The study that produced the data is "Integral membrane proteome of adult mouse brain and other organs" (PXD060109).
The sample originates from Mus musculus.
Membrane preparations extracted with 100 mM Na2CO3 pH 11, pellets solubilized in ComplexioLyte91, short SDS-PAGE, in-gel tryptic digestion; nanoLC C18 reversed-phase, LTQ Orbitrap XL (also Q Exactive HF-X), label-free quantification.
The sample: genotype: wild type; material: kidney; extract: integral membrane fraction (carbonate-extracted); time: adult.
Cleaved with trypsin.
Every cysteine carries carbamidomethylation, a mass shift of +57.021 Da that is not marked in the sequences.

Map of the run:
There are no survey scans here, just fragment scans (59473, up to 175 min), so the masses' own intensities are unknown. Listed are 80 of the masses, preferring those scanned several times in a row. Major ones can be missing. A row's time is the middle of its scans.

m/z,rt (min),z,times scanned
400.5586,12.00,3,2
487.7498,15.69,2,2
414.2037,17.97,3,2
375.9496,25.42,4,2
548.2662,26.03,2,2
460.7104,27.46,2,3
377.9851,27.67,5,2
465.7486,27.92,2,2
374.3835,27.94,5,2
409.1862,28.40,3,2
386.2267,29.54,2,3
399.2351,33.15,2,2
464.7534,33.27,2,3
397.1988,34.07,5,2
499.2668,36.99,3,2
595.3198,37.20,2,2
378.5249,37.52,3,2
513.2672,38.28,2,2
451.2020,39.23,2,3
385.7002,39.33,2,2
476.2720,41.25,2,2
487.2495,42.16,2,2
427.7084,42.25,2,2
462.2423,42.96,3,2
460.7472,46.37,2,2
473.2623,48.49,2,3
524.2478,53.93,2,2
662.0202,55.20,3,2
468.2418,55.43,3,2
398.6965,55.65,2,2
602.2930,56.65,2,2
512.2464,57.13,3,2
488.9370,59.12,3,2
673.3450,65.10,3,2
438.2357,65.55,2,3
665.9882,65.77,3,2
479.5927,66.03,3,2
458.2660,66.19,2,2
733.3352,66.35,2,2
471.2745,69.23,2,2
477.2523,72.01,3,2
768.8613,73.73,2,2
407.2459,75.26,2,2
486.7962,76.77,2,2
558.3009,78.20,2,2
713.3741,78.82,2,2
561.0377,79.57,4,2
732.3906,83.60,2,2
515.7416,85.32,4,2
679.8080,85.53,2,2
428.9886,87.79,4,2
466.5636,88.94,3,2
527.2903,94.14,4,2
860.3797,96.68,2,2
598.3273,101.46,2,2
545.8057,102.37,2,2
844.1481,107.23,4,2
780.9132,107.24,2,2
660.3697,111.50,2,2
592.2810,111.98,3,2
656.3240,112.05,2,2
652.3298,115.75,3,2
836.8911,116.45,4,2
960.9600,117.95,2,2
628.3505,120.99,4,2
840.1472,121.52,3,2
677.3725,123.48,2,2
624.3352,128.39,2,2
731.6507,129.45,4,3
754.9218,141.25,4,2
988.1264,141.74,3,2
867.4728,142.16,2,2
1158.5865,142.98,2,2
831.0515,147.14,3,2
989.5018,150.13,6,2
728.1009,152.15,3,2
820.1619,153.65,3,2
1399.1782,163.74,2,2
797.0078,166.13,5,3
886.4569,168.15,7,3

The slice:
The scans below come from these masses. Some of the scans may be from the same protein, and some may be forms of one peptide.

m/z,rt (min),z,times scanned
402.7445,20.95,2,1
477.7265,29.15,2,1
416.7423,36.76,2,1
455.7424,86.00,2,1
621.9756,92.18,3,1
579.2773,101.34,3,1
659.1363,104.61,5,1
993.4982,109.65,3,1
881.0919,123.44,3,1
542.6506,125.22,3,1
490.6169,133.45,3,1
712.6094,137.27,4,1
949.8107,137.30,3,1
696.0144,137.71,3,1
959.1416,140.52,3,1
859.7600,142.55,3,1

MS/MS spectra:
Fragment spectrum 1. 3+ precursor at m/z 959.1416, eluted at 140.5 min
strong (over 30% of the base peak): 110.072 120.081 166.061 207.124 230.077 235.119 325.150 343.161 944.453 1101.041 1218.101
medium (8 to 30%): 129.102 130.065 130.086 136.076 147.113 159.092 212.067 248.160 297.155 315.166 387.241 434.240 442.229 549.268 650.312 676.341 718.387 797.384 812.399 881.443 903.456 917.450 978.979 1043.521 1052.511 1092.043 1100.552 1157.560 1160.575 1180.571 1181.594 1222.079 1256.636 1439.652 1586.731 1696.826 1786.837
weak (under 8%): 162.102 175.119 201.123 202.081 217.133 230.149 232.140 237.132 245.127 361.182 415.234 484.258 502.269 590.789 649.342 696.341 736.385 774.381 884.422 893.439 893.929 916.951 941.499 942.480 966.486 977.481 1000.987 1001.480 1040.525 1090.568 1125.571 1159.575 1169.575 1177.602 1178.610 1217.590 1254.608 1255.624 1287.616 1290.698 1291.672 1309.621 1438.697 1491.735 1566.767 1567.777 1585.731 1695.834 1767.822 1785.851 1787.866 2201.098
Proposed peptide: (fo)-GGSLVPHPFGISLFEEHVFFTDWTK - 0.90
Labelled peaks: y1+ = 147.113 | y2+ = 248.160 | y3+ = 434.240 | y4+ = 549.268 | y5+ = 650.312 | y6+ = 797.384 | y7+ = 944.453 | y8+ = 1043.521 | y9+ = 1180.571 | y9++ = 590.789 | y10+ = 1309.621 | y12+ = 1585.731 | y14+ = 1785.851 | y18++ = 1100.552 | y20++ = 1217.590 | b3+ = 230.077 | b4+ = 343.161 | b5+ = 442.229 | b7+ = 676.341 | b10+ = 977.481 | b11+ = 1090.568 | b12+ = 1177.602 | b16+ = 1695.834 | b17++ = 916.951 | b18++ = 966.486 | y1-H2O+ = 129.102 | y1-NH3+ = 130.086 | y2-H2O+ = 230.149 | y14-H2O+ = 1767.822 | y14-H2O++ = 884.422 | b3-H2O+ = 212.067 | b4-H2O+ = 325.150 | b12-H2O+ = 1159.575 | a3+ = 202.081 | a4+ = 315.166 | int(SL) = 201.123 | int(PH-CO) = 207.124 | int(PF-CO) = 217.133 | int(PH) = 235.119 | int(PF) = 245.127 | int(PFGI) = 415.234 | int(PFGIS) = 502.269 | int(PHPFGI) = 649.342 | immonium H = 110.072 | immonium F = 120.081 | immonium W = 159.092 | b17++ iso1 = 917.450 | b12+ iso1 = 1178.610 | y12+ iso1 = 1586.731 | b16+ iso1 = 1696.826

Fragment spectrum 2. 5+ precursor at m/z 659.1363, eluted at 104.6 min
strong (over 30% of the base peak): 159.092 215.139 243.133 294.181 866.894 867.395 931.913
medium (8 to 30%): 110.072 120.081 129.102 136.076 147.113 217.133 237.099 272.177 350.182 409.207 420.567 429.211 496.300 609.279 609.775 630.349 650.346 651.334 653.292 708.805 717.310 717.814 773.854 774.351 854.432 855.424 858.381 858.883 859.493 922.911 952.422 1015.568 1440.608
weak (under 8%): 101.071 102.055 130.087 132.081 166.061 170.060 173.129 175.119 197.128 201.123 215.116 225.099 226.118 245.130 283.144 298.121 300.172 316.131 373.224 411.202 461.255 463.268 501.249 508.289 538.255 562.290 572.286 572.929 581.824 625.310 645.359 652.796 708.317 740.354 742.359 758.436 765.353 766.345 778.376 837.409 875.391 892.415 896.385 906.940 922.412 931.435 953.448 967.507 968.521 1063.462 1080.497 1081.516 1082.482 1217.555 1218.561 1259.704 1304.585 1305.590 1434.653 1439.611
Proposed peptide: ANKFTDTNPQVYHQSSLTPFGVTVYHALR - 0.90
Labelled peaks: y1+ = 175.119 | y4+ = 496.300 | y6+ = 758.436 | y7+ = 859.493 | y9+ = 1015.568 | y9++ = 508.289 | y10++ = 581.824 | y11+ = 1259.704 | y11++ = 630.349 | y11+++ = 420.567 | b4+ = 461.255 | b5+ = 562.290 | b7+ = 778.376 | b8+ = 892.415 | b8-NH3+ = 875.391 | immonium Q = 101.071 | immonium H = 110.072 | immonium F = 120.081 | immonium Y = 136.076
Further peaks fit a co-eluting peptide: IEWLESHQDADIEDFK (3+, m/z 658.97): y1+ = 147.113 | b2+ = 243.133 | y2+ = 294.181 | y3+ = 409.207 | b3+ = 429.211 | y4+ = 538.255 | y5+ = 651.334 | y8+ = 952.422 | y11+ = 1304.585

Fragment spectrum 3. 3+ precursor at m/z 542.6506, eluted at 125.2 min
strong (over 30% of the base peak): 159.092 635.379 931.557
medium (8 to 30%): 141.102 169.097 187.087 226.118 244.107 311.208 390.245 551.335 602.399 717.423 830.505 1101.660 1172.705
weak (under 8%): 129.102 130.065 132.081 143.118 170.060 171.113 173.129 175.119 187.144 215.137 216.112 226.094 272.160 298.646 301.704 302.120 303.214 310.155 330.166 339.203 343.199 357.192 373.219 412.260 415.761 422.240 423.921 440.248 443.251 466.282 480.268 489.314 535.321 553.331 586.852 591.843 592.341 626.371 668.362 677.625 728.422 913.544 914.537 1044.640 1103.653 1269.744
Proposed peptide: LGWPAGITLDLVSKR - 0.99
Labelled peaks: y1+ = 175.119 | y2+ = 303.214 | y3+ = 390.245 | y4+ = 489.314 | y5+ = 602.399 | y5++ = 301.704 | y6+ = 717.423 | y7+ = 830.505 | y7++ = 415.761 | y8+ = 931.557 | y8++ = 466.282 | y9+ = 1044.640 | y10+ = 1101.660 | y10++ = 551.335 | y11+ = 1172.705 | y11++ = 586.852 | y12+ = 1269.744 | y12++ = 635.379 | y12+++ = 423.921 | y13++ = 728.422 | b2+ = 171.113 | b3+ = 357.192 | y3-NH3+ = 373.219 | y8-H2O+ = 913.544 | y8-NH3+ = 914.537 | y12-H2O++ = 626.371 | a2+ = 143.118 | int(PA-CO) = 141.102 | int(PA) = 169.097 | int(IT-CO) = 187.144 | int(IT) = 215.137 | int(GW-CO) = 216.112 | int(PAG) = 226.118 | int(GW) = 244.107 | int(GIT) = 272.160 | int(TLD) = 330.166 | int(PAGI) = 339.203 | int(AGIT) = 343.199 | int(PAGIT) = 440.248 | int(ITLD) = 443.251 | int(PAGITL) = 553.331 | immonium W = 159.092

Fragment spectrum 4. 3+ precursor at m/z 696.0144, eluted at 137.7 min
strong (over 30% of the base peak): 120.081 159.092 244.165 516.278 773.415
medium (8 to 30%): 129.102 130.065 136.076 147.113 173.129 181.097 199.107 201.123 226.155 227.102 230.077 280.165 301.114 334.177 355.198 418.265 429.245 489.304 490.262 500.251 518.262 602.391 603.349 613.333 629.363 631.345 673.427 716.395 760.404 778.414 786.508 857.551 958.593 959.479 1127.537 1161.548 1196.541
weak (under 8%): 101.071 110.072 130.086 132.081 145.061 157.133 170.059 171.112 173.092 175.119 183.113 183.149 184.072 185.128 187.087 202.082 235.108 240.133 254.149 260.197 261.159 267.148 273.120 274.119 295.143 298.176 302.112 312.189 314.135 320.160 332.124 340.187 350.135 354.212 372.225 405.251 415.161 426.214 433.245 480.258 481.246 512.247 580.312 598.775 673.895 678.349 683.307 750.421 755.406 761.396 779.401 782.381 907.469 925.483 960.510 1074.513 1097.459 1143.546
Proposed peptide: PTVGYLFFSDWGSLSGQPK - 0.99
Labelled peaks: y1+ = 147.113 | y2+ = 244.165 | y3+ = 372.225 | y4+ = 429.245 | y5+ = 516.278 | y6+ = 629.363 | y7+ = 716.395 | y8+ = 773.415 | y10+ = 1074.513 | y11+ = 1161.548 | b2+ = 199.107 | b3+ = 298.176 | b4+ = 355.198 | b5+ = 518.262 | b6+ = 631.345 | b7+ = 778.414 | b8+ = 925.483 | b10+ = 1127.537 | y1-H2O+ = 129.102 | y1-NH3+ = 130.086 | y2-H2O+ = 226.155 | y3-H2O+ = 354.212 | y8-H2O+ = 755.406 | y11-H2O+ = 1143.546 | b2-H2O+ = 181.097 | b3-H2O+ = 280.165 | b5-H2O+ = 500.251 | b6-H2O+ = 613.333 | b7-H2O+ = 760.404 | b8-H2O+ = 907.469 | a2+ = 171.112 | a5+ = 490.262 | a6+ = 603.349 | a7+ = 750.421 | int(GS) = 145.061 | int(TV-CO) = 173.129 | int(TV-H2O) = 183.113 | int(TV) = 201.123 | int(FS) = 235.108 | int(LF) = 261.159 | int(FF-CO) = 267.148 | int(SGQ) = 273.120 | int(DW-CO) = 274.119 | int(FF) = 295.143 | int(DW) = 302.112 | int(VGY) = 320.160 | int(FSD-H2O) = 332.124 | int(GYL) = 334.177 | int(FSD) = 350.135 | int(VGYL) = 433.245 | int(GYLF) = 481.246 | immonium Q = 101.071 | immonium F = 120.081 | immonium Y = 136.076 | immonium W = 159.092

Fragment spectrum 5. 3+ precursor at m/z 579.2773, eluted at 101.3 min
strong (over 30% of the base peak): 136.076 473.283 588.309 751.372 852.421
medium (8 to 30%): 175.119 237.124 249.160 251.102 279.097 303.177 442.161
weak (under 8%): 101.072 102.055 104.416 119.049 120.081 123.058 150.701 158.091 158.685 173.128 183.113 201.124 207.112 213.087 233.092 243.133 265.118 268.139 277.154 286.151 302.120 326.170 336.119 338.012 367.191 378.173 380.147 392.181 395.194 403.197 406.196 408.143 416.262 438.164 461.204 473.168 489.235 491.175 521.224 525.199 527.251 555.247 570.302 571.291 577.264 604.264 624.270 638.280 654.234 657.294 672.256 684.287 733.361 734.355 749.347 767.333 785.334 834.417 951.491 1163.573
Proposed peptide: YDYIETVTYDGIQR - 0.99
Labelled peaks: y1+ = 175.119 | y2+ = 303.177 | y3+ = 416.262 | y4+ = 473.283 | y5+ = 588.309 | y6+ = 751.372 | y7+ = 852.421 | y8+ = 951.491 | b2+ = 279.097 | b3+ = 442.161 | b4+ = 555.247 | b5+ = 684.287 | b6+ = 785.334 | y1-NH3+ = 158.091 | y2-NH3+ = 286.151 | y5-H2O+ = 570.302 | y6-H2O+ = 733.361 | y7-H2O+ = 834.417 | y10-H2O+ = 1163.573 | a2+ = 251.102 | a4+ = 527.251 | int(TV-CO) = 173.128 | int(TV-H2O) = 183.113 | int(TV) = 201.124 | int(TY-CO) = 237.124 | int(IE) = 243.133 | int(YI-CO) = 249.160 | int(TY) = 265.118 | int(YI) = 277.154 | int(YDG) = 336.119 | int(TYD) = 380.147 | int(DYI) = 392.181 | int(YIE) = 406.196 | int(DYIE) = 521.224 | immonium Q = 101.072 | immonium E = 102.055 | immonium Y = 136.076

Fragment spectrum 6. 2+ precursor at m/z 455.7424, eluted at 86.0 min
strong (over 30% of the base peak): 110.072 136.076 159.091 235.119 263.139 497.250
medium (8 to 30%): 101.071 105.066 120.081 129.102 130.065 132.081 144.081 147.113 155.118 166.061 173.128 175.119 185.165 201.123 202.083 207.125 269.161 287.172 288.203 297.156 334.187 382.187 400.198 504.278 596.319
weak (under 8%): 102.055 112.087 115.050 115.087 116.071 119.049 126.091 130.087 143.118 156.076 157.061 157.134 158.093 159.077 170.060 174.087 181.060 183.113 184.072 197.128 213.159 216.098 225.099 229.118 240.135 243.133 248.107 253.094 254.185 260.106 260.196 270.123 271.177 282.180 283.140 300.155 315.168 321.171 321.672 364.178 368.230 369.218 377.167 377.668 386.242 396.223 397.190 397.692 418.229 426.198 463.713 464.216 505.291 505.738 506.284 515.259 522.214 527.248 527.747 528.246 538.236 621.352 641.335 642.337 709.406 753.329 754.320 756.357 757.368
Proposed peptide: GGSLVPHPF - 0.99
Labelled peaks: y2+ = 263.139 | y3+ = 400.198 | y4+ = 497.250 | y5+ = 596.319 | y6+ = 709.406 | b2+ = 115.050 | b3+ = 202.083 | b4+ = 315.168 | y3-H2O+ = 382.187 | y8-H2O++ = 418.229 | b3-H2O+ = 184.072 | b4-H2O+ = 297.156 | b5-H2O+ = 396.223 | a3+ = 174.087 | a4+ = 287.172 | int(VPH) = 334.187 | immonium H = 110.072 | immonium F = 120.081

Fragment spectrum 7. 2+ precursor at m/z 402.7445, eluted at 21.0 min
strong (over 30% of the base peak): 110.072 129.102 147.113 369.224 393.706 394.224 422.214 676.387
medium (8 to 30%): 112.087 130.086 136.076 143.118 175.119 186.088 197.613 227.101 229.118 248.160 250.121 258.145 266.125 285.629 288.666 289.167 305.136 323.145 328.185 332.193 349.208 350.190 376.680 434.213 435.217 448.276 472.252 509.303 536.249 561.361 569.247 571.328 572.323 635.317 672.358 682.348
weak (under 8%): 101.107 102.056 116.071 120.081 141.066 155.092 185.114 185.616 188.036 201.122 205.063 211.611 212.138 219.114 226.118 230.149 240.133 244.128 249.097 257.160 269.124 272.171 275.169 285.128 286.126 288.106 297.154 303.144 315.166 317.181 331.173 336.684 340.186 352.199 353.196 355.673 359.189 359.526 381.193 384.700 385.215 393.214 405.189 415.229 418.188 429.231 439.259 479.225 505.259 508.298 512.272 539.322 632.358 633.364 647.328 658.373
Proposed peptide: KDLVTTK - 0.99
Labelled peaks: y1+ = 147.113 | y2+ = 248.160 | y3+ = 349.208 | y4+ = 448.276 | y5+ = 561.361 | y6+ = 676.387 | b2+ = 244.128 | b6+ = 658.373 | y1-H2O+ = 129.102 | y1-NH3+ = 130.086 | y2-H2O+ = 230.149 | b2-H2O+ = 226.118 | b2-NH3+ = 227.101 | b3-NH3+ = 340.186 | b4-NH3+ = 439.259 | b5-H2O+ = 539.322 | a1+ = 101.107 | int(DLV) = 328.185 | int(DLVT) = 429.231

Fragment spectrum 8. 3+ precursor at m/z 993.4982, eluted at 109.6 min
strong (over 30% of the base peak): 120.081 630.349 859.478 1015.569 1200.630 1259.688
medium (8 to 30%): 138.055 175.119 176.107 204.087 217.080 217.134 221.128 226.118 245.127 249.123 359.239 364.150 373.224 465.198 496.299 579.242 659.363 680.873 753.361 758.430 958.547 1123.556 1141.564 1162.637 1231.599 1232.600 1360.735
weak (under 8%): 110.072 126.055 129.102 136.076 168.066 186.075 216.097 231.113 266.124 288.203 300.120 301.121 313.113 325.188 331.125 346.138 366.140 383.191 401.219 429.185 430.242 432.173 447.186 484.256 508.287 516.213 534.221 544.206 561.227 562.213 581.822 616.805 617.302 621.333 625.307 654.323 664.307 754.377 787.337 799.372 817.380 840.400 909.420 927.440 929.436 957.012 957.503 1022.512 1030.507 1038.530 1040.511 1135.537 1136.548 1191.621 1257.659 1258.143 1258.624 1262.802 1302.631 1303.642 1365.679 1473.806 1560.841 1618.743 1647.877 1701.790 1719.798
Relative to scan 2, this peptide measures about 313.17 Da lighter. Shared peaks include scan 2's y4+, y6+, y7+, y9+, y9++, y10++, y11+ and y11++. Moved by the same mass: that scan's b5+ to 249.123 (b2+ here), b7+ to 465.198 (b4+ here), b8+ to 579.242 (b5+ here).
Proposed peptide: FTDTNPQVYHQSSLTPFGVTVYHALR - 0.99
Labelled peaks: y1+ = 175.119 | y2+ = 288.203 | y3+ = 359.239 | y4+ = 496.299 | y5+ = 659.363 | y6+ = 758.430 | y7+ = 859.478 | y7++ = 430.242 | y8+ = 958.547 | y9+ = 1015.569 | y9++ = 508.287 | y10+ = 1162.637 | y10++ = 581.822 | y11+ = 1259.688 | y11++ = 630.349 | y12+ = 1360.735 | y12++ = 680.873 | y14+ = 1560.841 | y15+ = 1647.877 | y17++ = 957.012 | y18++ = 1038.530 | y21++ = 1200.630 | y22++ = 1257.659 | y24++ = 1365.679 | b2+ = 249.123 | b3+ = 364.150 | b4+ = 465.198 | b5+ = 579.242 | b14+ = 1618.743 | b15+ = 1719.798 | y21-H2O++ = 1191.621 | b2-H2O+ = 231.113 | b3-H2O+ = 346.138 | b4-H2O+ = 447.186 | b5-H2O+ = 561.227 | b5-NH3+ = 562.213 | b15-H2O+ = 1701.790 | a2+ = 221.128 | int(TN) = 216.097 | int(TD) = 217.080 | int(PF-CO) = 217.134 | int(PQ) = 226.118 | int(PF) = 245.127 | int(HQ) = 266.124 | int(DTN-H2O) = 313.113 | int(PQV) = 325.188 | int(DTN) = 331.125 | int(PFGV) = 401.219 | int(YHQ) = 429.185 | int(TDTN) = 432.173 | int(PQVYH) = 625.307 | immonium H = 110.072 | immonium F = 120.081 | immonium Y = 136.076

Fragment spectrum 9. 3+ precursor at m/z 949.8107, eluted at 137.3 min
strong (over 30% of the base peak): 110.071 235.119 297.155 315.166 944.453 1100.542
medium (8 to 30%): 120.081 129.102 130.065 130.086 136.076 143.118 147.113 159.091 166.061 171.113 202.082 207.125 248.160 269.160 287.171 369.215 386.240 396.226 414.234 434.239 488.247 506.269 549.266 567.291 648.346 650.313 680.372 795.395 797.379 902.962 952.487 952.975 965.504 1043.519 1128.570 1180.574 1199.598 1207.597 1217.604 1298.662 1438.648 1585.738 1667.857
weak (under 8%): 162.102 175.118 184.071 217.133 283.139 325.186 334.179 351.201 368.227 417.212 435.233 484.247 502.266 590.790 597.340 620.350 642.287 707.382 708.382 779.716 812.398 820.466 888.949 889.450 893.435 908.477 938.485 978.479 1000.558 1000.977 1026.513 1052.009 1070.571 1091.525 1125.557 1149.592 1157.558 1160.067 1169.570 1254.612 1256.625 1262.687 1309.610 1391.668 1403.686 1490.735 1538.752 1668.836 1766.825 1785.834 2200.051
Compared with scan 1, the neutral mass is about 27.99 Da lighter. The peaks in common include that scan's y8+, y9+, y9++, y10+, y12+, y14+, y18++ and y20++. Moved by the same mass: scan 1's b3+ to 202.082, b4+ to 315.166, b5+ to 414.234, b7+ to 648.346, b12+ to 1149.592.
Proposed peptide: GGSLVPHPFGISLFEEHVFFTDWTK - 0.99
Labelled peaks: y1+ = 147.113 | y2+ = 248.160 | y3+ = 434.239 | y4+ = 549.266 | y5+ = 650.313 | y6+ = 797.379 | y7+ = 944.453 | y8+ = 1043.519 | y9+ = 1180.574 | y9++ = 590.790 | y10+ = 1309.610 | y11+ = 1438.648 | y12+ = 1585.738 | y14+ = 1785.834 | y14++ = 893.435 | y16++ = 978.479 | y17++ = 1052.009 | y18+ = 2200.051 | y18++ = 1100.542 | y20++ = 1217.604 | b3+ = 202.082 | b4+ = 315.166 | b5+ = 414.234 | b7+ = 648.346 | b12+ = 1149.592 | b13+ = 1262.687 | b16+ = 1667.857 | b17++ = 902.962 | b18++ = 952.487 | b22++ = 1207.597 | y1-H2O+ = 129.102 | y1-NH3+ = 130.086 | y3-NH3+ = 417.212 | y18-H2O++ = 1091.525 | y19-H2O++ = 1160.067 | b3-H2O+ = 184.071 | b4-H2O+ = 297.155 | b5-H2O+ = 396.226 | a4+ = 287.171 | a5+ = 386.240 | a7+ = 620.350 | int(GI-CO) = 143.118 | int(GI) = 171.113 | int(PH-CO) = 207.125 | int(PH) = 235.119 | int(PFGIS) = 502.266 | immonium H = 110.071 | immonium F = 120.081 | immonium W = 159.091

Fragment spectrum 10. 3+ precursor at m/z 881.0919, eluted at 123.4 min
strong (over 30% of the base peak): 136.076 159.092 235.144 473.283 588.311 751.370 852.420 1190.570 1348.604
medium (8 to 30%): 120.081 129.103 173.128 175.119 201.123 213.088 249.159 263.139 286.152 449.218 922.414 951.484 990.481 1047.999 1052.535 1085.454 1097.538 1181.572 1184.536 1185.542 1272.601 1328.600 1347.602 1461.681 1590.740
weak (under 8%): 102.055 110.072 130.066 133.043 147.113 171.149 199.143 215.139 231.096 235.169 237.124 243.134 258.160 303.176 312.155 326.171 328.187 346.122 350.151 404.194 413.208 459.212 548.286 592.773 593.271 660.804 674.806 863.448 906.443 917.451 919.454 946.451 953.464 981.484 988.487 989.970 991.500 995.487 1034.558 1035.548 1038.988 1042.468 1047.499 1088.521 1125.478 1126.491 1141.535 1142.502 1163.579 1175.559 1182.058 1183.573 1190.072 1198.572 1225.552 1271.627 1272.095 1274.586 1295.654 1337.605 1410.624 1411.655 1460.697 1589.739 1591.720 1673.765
Against scan 5, this peptide measures about 905.44 Da heavier. Recurring here: scan 5's y1+, y2+, y4+, y5+, y6+, y7+ and y8+. Moved by the same mass: that scan's b2+ to 1184.536 (b9+ here), b3+ to 1347.602 (b10+ here), b4+ to 1460.697 (b11+ here), b5+ to 1589.739 (b12+ here).
Proposed peptide: VYWVDSRYDYIETVTYDGIQR - 0.99
Labelled peaks: y1+ = 175.119 | y2+ = 303.176 | y4+ = 473.283 | y5+ = 588.311 | y6+ = 751.370 | y7+ = 852.420 | y8+ = 951.484 | y9+ = 1052.535 | y10+ = 1181.572 | y15++ = 946.451 | y16++ = 989.970 | y17++ = 1047.499 | y19++ = 1190.072 | b2+ = 263.139 | b3+ = 449.218 | b4+ = 548.286 | b7+ = 906.443 | b9+ = 1184.536 | b9++ = 592.773 | b10+ = 1347.602 | b11+ = 1460.697 | b12+ = 1589.739 | y2-NH3+ = 286.152 | y10-H2O+ = 1163.579 | y17-NH3++ = 1038.988 | y18-NH3++ = 1088.521 | b13-NH3+ = 1673.765 | b20-NH3++ = 1225.552 | a2+ = 235.144 | int(TV-CO) = 173.128 | int(TV) = 201.123 | int(ET-H2O) = 213.088 | int(IE-CO) = 215.139 | int(ET) = 231.096 | int(IE) = 243.134 | int(YW) = 350.151 | immonium E = 102.055 | immonium Y = 136.076 | immonium W = 159.092 | b9++ iso1 = 593.271 | y17++ iso1 = 1047.999 | b9+ iso1 = 1185.542 | b10+ iso1 = 1348.604 | b12+ iso1 = 1590.740

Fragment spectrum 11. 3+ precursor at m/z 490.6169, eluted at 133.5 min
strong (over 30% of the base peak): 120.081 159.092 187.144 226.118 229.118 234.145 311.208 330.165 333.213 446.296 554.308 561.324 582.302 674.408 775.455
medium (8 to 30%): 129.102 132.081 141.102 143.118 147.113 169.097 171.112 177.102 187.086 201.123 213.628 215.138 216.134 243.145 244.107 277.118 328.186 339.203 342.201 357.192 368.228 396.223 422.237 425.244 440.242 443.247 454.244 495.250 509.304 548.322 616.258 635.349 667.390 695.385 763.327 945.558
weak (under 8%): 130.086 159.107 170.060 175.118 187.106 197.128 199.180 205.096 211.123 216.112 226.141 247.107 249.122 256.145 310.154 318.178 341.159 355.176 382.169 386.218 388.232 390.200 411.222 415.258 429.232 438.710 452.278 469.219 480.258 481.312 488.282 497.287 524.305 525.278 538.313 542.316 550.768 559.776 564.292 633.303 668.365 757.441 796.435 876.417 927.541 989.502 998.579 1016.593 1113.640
Relative to scan 3, this peptide measures about 156.10 Da lighter. Recurring here: scan 3's b2+ and b3+. Moved by the same mass: that scan's y2+ to 147.113 (y1+ here), y3+ to 234.145 (y2+ here), y4+ to 333.213 (y3+ here), y5+ to 446.296 (y4+ here), y6+ to 561.324 (y5+ here).
Proposed peptide: LGWPAGITLDLVSK - 0.99
Labelled peaks: y1+ = 147.113 | y2+ = 234.145 | y3+ = 333.213 | y4+ = 446.296 | y5+ = 561.324 | y6+ = 674.408 | y7+ = 775.455 | y7++ = 388.232 | y9+ = 945.558 | y10+ = 1016.593 | y11+ = 1113.640 | b2+ = 171.112 | b3+ = 357.192 | b4+ = 454.244 | b5+ = 525.278 | b6+ = 582.302 | b7+ = 695.385 | b8+ = 796.435 | y1-H2O+ = 129.102 | y1-NH3+ = 130.086 | y2-H2O+ = 216.134 | y4-NH3++ = 215.138 | y7-H2O+ = 757.441 | y9-H2O+ = 927.541 | y10-H2O+ = 998.579 | y11-H2O++ = 548.322 | b6-H2O+ = 564.292 | a2+ = 143.118 | a5+ = 497.287 | a6+ = 554.308 | a7+ = 667.390 | int(PA-CO) = 141.102 | int(PA) = 169.097 | int(VS) = 187.106 | int(LD-CO) = 201.123 | int(GW-CO) = 216.112 | int(PAG) = 226.118 | int(LD) = 229.118 | int(GW) = 244.107 | int(DLV) = 328.186 | int(TLD) = 330.165 | int(PAGI) = 339.203 | int(GWP) = 341.159 | int(LDL) = 342.201 | int(WPA) = 355.176 | int(ITLD) = 443.247 | immonium W = 159.092

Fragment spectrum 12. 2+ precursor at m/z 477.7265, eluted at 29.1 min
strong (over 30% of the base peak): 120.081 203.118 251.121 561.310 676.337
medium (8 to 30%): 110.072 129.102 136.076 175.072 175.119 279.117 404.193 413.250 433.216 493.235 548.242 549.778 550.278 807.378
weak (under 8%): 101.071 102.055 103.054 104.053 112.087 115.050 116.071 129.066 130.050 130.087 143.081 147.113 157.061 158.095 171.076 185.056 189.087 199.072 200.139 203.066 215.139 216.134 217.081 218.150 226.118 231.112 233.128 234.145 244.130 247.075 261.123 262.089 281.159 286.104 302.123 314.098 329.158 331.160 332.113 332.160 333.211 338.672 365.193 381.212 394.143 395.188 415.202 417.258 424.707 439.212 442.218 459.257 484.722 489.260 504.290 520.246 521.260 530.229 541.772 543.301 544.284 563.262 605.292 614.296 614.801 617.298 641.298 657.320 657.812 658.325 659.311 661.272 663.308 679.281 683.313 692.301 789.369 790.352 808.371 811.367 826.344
Proposed peptide: FMDGSNRK - 0.99
Labelled peaks: y1+ = 147.113 | y3+ = 417.258 | y4+ = 504.290 | y5+ = 561.310 | y5++ = 281.159 | y6+ = 676.337 | y6++ = 338.672 | y7+ = 807.378 | y7++ = 404.193 | b2+ = 279.117 | b3+ = 394.143 | y1-H2O+ = 129.102 | y1-NH3+ = 130.087 | y5-H2O+ = 543.301 | y5-NH3+ = 544.284 | y6-H2O+ = 658.325 | y6-NH3+ = 659.311 | y7-H2O+ = 789.369 | y7-NH3+ = 790.352 | y7-H2O++ = 395.188 | a2+ = 251.121 | int(MD) = 247.075 | immonium M = 104.053 | immonium R-NH3 = 112.087 | immonium F = 120.081

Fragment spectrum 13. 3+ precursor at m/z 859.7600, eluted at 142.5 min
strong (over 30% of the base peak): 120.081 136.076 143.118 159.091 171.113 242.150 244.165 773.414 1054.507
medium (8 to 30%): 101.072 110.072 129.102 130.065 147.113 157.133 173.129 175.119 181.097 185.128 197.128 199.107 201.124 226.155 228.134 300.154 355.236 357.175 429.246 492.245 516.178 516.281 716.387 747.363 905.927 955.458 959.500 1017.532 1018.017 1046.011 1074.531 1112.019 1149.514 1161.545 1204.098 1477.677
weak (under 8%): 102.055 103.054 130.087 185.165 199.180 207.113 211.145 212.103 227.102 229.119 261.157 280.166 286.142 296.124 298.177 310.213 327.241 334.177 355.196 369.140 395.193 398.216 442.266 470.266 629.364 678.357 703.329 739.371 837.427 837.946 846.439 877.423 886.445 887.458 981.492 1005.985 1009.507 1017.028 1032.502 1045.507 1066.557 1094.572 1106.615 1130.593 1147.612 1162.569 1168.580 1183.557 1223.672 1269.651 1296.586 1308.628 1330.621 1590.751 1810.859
Proposed peptide: unassigned

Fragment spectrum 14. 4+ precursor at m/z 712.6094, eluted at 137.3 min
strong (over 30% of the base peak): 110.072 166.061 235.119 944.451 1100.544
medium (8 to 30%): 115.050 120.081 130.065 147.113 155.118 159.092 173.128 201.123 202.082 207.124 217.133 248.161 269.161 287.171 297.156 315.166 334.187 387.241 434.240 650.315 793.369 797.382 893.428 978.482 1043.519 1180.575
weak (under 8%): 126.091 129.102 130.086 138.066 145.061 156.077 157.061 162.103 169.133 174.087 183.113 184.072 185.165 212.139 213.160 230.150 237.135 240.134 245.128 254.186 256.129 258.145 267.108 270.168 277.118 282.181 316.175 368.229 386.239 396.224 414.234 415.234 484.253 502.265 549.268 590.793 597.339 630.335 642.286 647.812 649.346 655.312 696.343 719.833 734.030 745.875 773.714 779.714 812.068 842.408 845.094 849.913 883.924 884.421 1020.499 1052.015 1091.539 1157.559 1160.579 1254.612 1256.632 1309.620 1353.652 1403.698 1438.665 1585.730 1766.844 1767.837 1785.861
The same neutral mass as scan 9, at another charge and at about the same time. Recurring here: scan 9's y10+, y11+, y12+, y14+, y14++, y16++, y17++ and y18++.
Proposed peptide: GGSLVPHPFGISLFEEHVFFTDWTK - 0.99
Labelled peaks: y1+ = 147.113 | y2+ = 248.161 | y3+ = 434.240 | y4+ = 549.268 | y5+ = 650.315 | y6+ = 797.382 | y7+ = 944.451 | y8+ = 1043.519 | y9+ = 1180.575 | y9++ = 590.793 | y10+ = 1309.620 | y10++ = 655.312 | y11+ = 1438.665 | y11++ = 719.833 | y12+ = 1585.730 | y12++ = 793.369 | y13++ = 849.913 | y14+ = 1785.861 | y14++ = 893.428 | y16++ = 978.482 | y17++ = 1052.015 | y18++ = 1100.544 | y18+++ = 734.030 | y19+++ = 779.714 | y20+++ = 812.068 | y21+++ = 845.094 | b2+ = 115.050 | b3+ = 202.082 | b4+ = 315.166 | b5+ = 414.234 | y1-H2O+ = 129.102 | y1-NH3+ = 130.086 | y2-H2O+ = 230.150 | y14-H2O+ = 1767.837 | y14-H2O++ = 884.421 | y18-H2O++ = 1091.539 | b3-H2O+ = 184.072 | b4-H2O+ = 297.156 | b5-H2O+ = 396.224 | b7-H2O+ = 630.335 | a3+ = 174.087 | a4+ = 287.171 | a5+ = 386.239 | int(GS) = 145.061 | int(SL-CO) = 173.128 | int(SL-H2O) = 183.113 | int(LV-CO) = 185.165 | int(SL) = 201.123 | int(PH-CO) = 207.124 | int(LV) = 213.160 | int(PF-CO) = 217.133 | int(PH) = 235.119 | int(HV) = 237.135 | int(GSL-H2O) = 240.134 | int(PF) = 245.128 | int(GSL) = 258.145 | int(EH) = 267.108 | int(FE) = 277.118 | int(VPH) = 334.187 | int(PFGI) = 415.234 | int(PFGIS) = 502.265 | int(PHPFGI) = 649.346 | immonium H = 110.072 | immonium F = 120.081 | immonium W = 159.092

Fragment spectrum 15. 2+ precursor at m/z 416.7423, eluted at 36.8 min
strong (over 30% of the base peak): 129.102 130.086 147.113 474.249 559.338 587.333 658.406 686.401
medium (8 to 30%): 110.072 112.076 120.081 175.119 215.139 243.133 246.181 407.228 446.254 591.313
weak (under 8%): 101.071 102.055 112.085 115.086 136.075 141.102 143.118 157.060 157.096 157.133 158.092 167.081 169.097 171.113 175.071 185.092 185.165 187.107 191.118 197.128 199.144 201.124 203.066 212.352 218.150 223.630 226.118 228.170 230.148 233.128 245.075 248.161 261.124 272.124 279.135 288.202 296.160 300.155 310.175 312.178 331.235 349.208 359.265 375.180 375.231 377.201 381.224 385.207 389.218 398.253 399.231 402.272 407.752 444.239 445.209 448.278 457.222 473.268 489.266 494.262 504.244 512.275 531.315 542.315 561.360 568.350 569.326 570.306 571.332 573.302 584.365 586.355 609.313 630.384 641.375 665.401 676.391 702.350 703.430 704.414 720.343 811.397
Compared with scan 7, this peptide measures about 28.00 Da heavier. The peaks in common include scan 7's y1+, y2+, y3+, y4+, y5+ and y6+. Moved by the same mass: that scan's b2+ to 272.124.
Proposed peptide: K(fo)DLVTTK - 0.70; else (fo)-KDLVTTK - 0.20
The site of the modification is ambiguous.
Labelled peaks (top candidate): y1+ = 147.113 | y2+ = 248.161 | y3+ = 349.208 | y4+ = 448.278 | y5+ = 561.360 | y6+ = 676.391 | b2+ = 272.124 | b3+ = 385.207 | y1-NH3+ = 130.086 | y2-H2O+ = 230.148 | a1+ = 129.102

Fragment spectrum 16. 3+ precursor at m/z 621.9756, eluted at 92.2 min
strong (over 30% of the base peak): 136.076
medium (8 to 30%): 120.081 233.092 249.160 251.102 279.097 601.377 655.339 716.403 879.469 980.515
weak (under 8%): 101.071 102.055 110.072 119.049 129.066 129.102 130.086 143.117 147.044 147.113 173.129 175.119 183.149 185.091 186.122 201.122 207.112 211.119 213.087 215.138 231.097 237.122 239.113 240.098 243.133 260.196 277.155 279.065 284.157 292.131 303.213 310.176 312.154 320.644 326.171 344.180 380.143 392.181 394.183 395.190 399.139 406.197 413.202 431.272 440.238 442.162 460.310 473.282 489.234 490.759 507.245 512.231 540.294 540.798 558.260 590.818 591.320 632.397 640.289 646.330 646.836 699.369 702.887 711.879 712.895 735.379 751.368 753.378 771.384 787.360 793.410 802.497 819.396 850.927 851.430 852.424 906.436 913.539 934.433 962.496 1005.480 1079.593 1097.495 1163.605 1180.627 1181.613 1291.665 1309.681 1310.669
Relative to scan 5, this peptide measures about 128.09 Da heavier. Recurring here: that scan's b2+ and b3+. Moved by the same mass: scan 5's y1+ to 303.213 (y2+ here), y2+ to 431.272 (y3+ here), y4+ to 601.377 (y5+ here), y5+ to 716.403 (y6+ here), y6+ to 879.469 (y7+ here).
Proposed peptide: YDYIETVTYDGIQRK - 0.99
Labelled peaks: y1+ = 147.113 | y2+ = 303.213 | y3+ = 431.272 | y5+ = 601.377 | y6+ = 716.403 | y7+ = 879.469 | y7++ = 440.238 | y8+ = 980.515 | y8++ = 490.759 | y9+ = 1079.593 | y9++ = 540.294 | y10+ = 1180.627 | y10++ = 590.818 | y11+ = 1309.681 | y11++ = 655.339 | y12++ = 711.879 | y13++ = 793.410 | y14++ = 850.927 | b2+ = 279.097 | b3+ = 442.162 | y1-H2O+ = 129.102 | y1-NH3+ = 130.086 | y8-H2O+ = 962.496 | y10-NH3+ = 1163.605 | y11-H2O+ = 1291.665 | y11-H2O++ = 646.330 | a2+ = 251.102 | int(TV-CO) = 173.129 | int(TV) = 201.122 | int(ET-H2O) = 213.087 | int(IE-CO) = 215.138 | int(ET) = 231.097 | int(IE) = 243.133 | int(YI-CO) = 249.160 | int(YI) = 277.155 | int(IET-H2O) = 326.171 | int(IET) = 344.180 | int(TYD) = 380.143 | int(DYI) = 392.181 | int(YIE) = 406.197 | int(YIET) = 507.245 | immonium Q = 101.071 | immonium E = 102.055 | immonium Y = 136.076 | y9++ iso1 = 540.798 | y11-H2O++ iso1 = 646.836 | y14++ iso1 = 851.430

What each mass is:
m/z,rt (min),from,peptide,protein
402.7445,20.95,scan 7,KDLVTTK,Lrp2
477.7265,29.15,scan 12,FMDGSNRK,Lrp2
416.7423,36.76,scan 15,K(fo)DLVTTK (site uncertain),Lrp2
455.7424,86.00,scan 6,GGSLVPHPF,Lrp2
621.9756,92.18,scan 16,YDYIETVTYDGIQRK,Lrp2
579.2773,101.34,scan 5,YDYIETVTYDGIQR,Lrp2
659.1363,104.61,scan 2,ANKFTDTNPQVYHQSSLTPFGVTVYHALR,Lrp2
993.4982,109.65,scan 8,FTDTNPQVYHQSSLTPFGVTVYHALR,Lrp2
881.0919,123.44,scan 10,VYWVDSRYDYIETVTYDGIQR,Lrp2
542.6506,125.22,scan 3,LGWPAGITLDLVSKR,Lrp2
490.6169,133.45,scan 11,LGWPAGITLDLVSK,Lrp2
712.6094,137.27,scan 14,GGSLVPHPFGISLFEEHVFFTDWTK,Lrp2
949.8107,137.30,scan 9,GGSLVPHPFGISLFEEHVFFTDWTK,Lrp2
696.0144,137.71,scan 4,PTVGYLFFSDWGSLSGQPK,Lrp2
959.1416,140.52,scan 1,(fo)-GGSLVPHPFGISLFEEHVFFTDWTK,Lrp2
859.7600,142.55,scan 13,unknown,-

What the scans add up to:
- Scans 1, 2, 3, 4, 5, 6, 7, 8, 9, 10, 11, 12, 14, 15 and 16: 12 peptides of Low-density lipoprotein receptor-related protein 2 (Lrp2, A2ARV4). These scans cover residues 518-536, 541-591, 596-620 and 626-654 of its 4660 residues.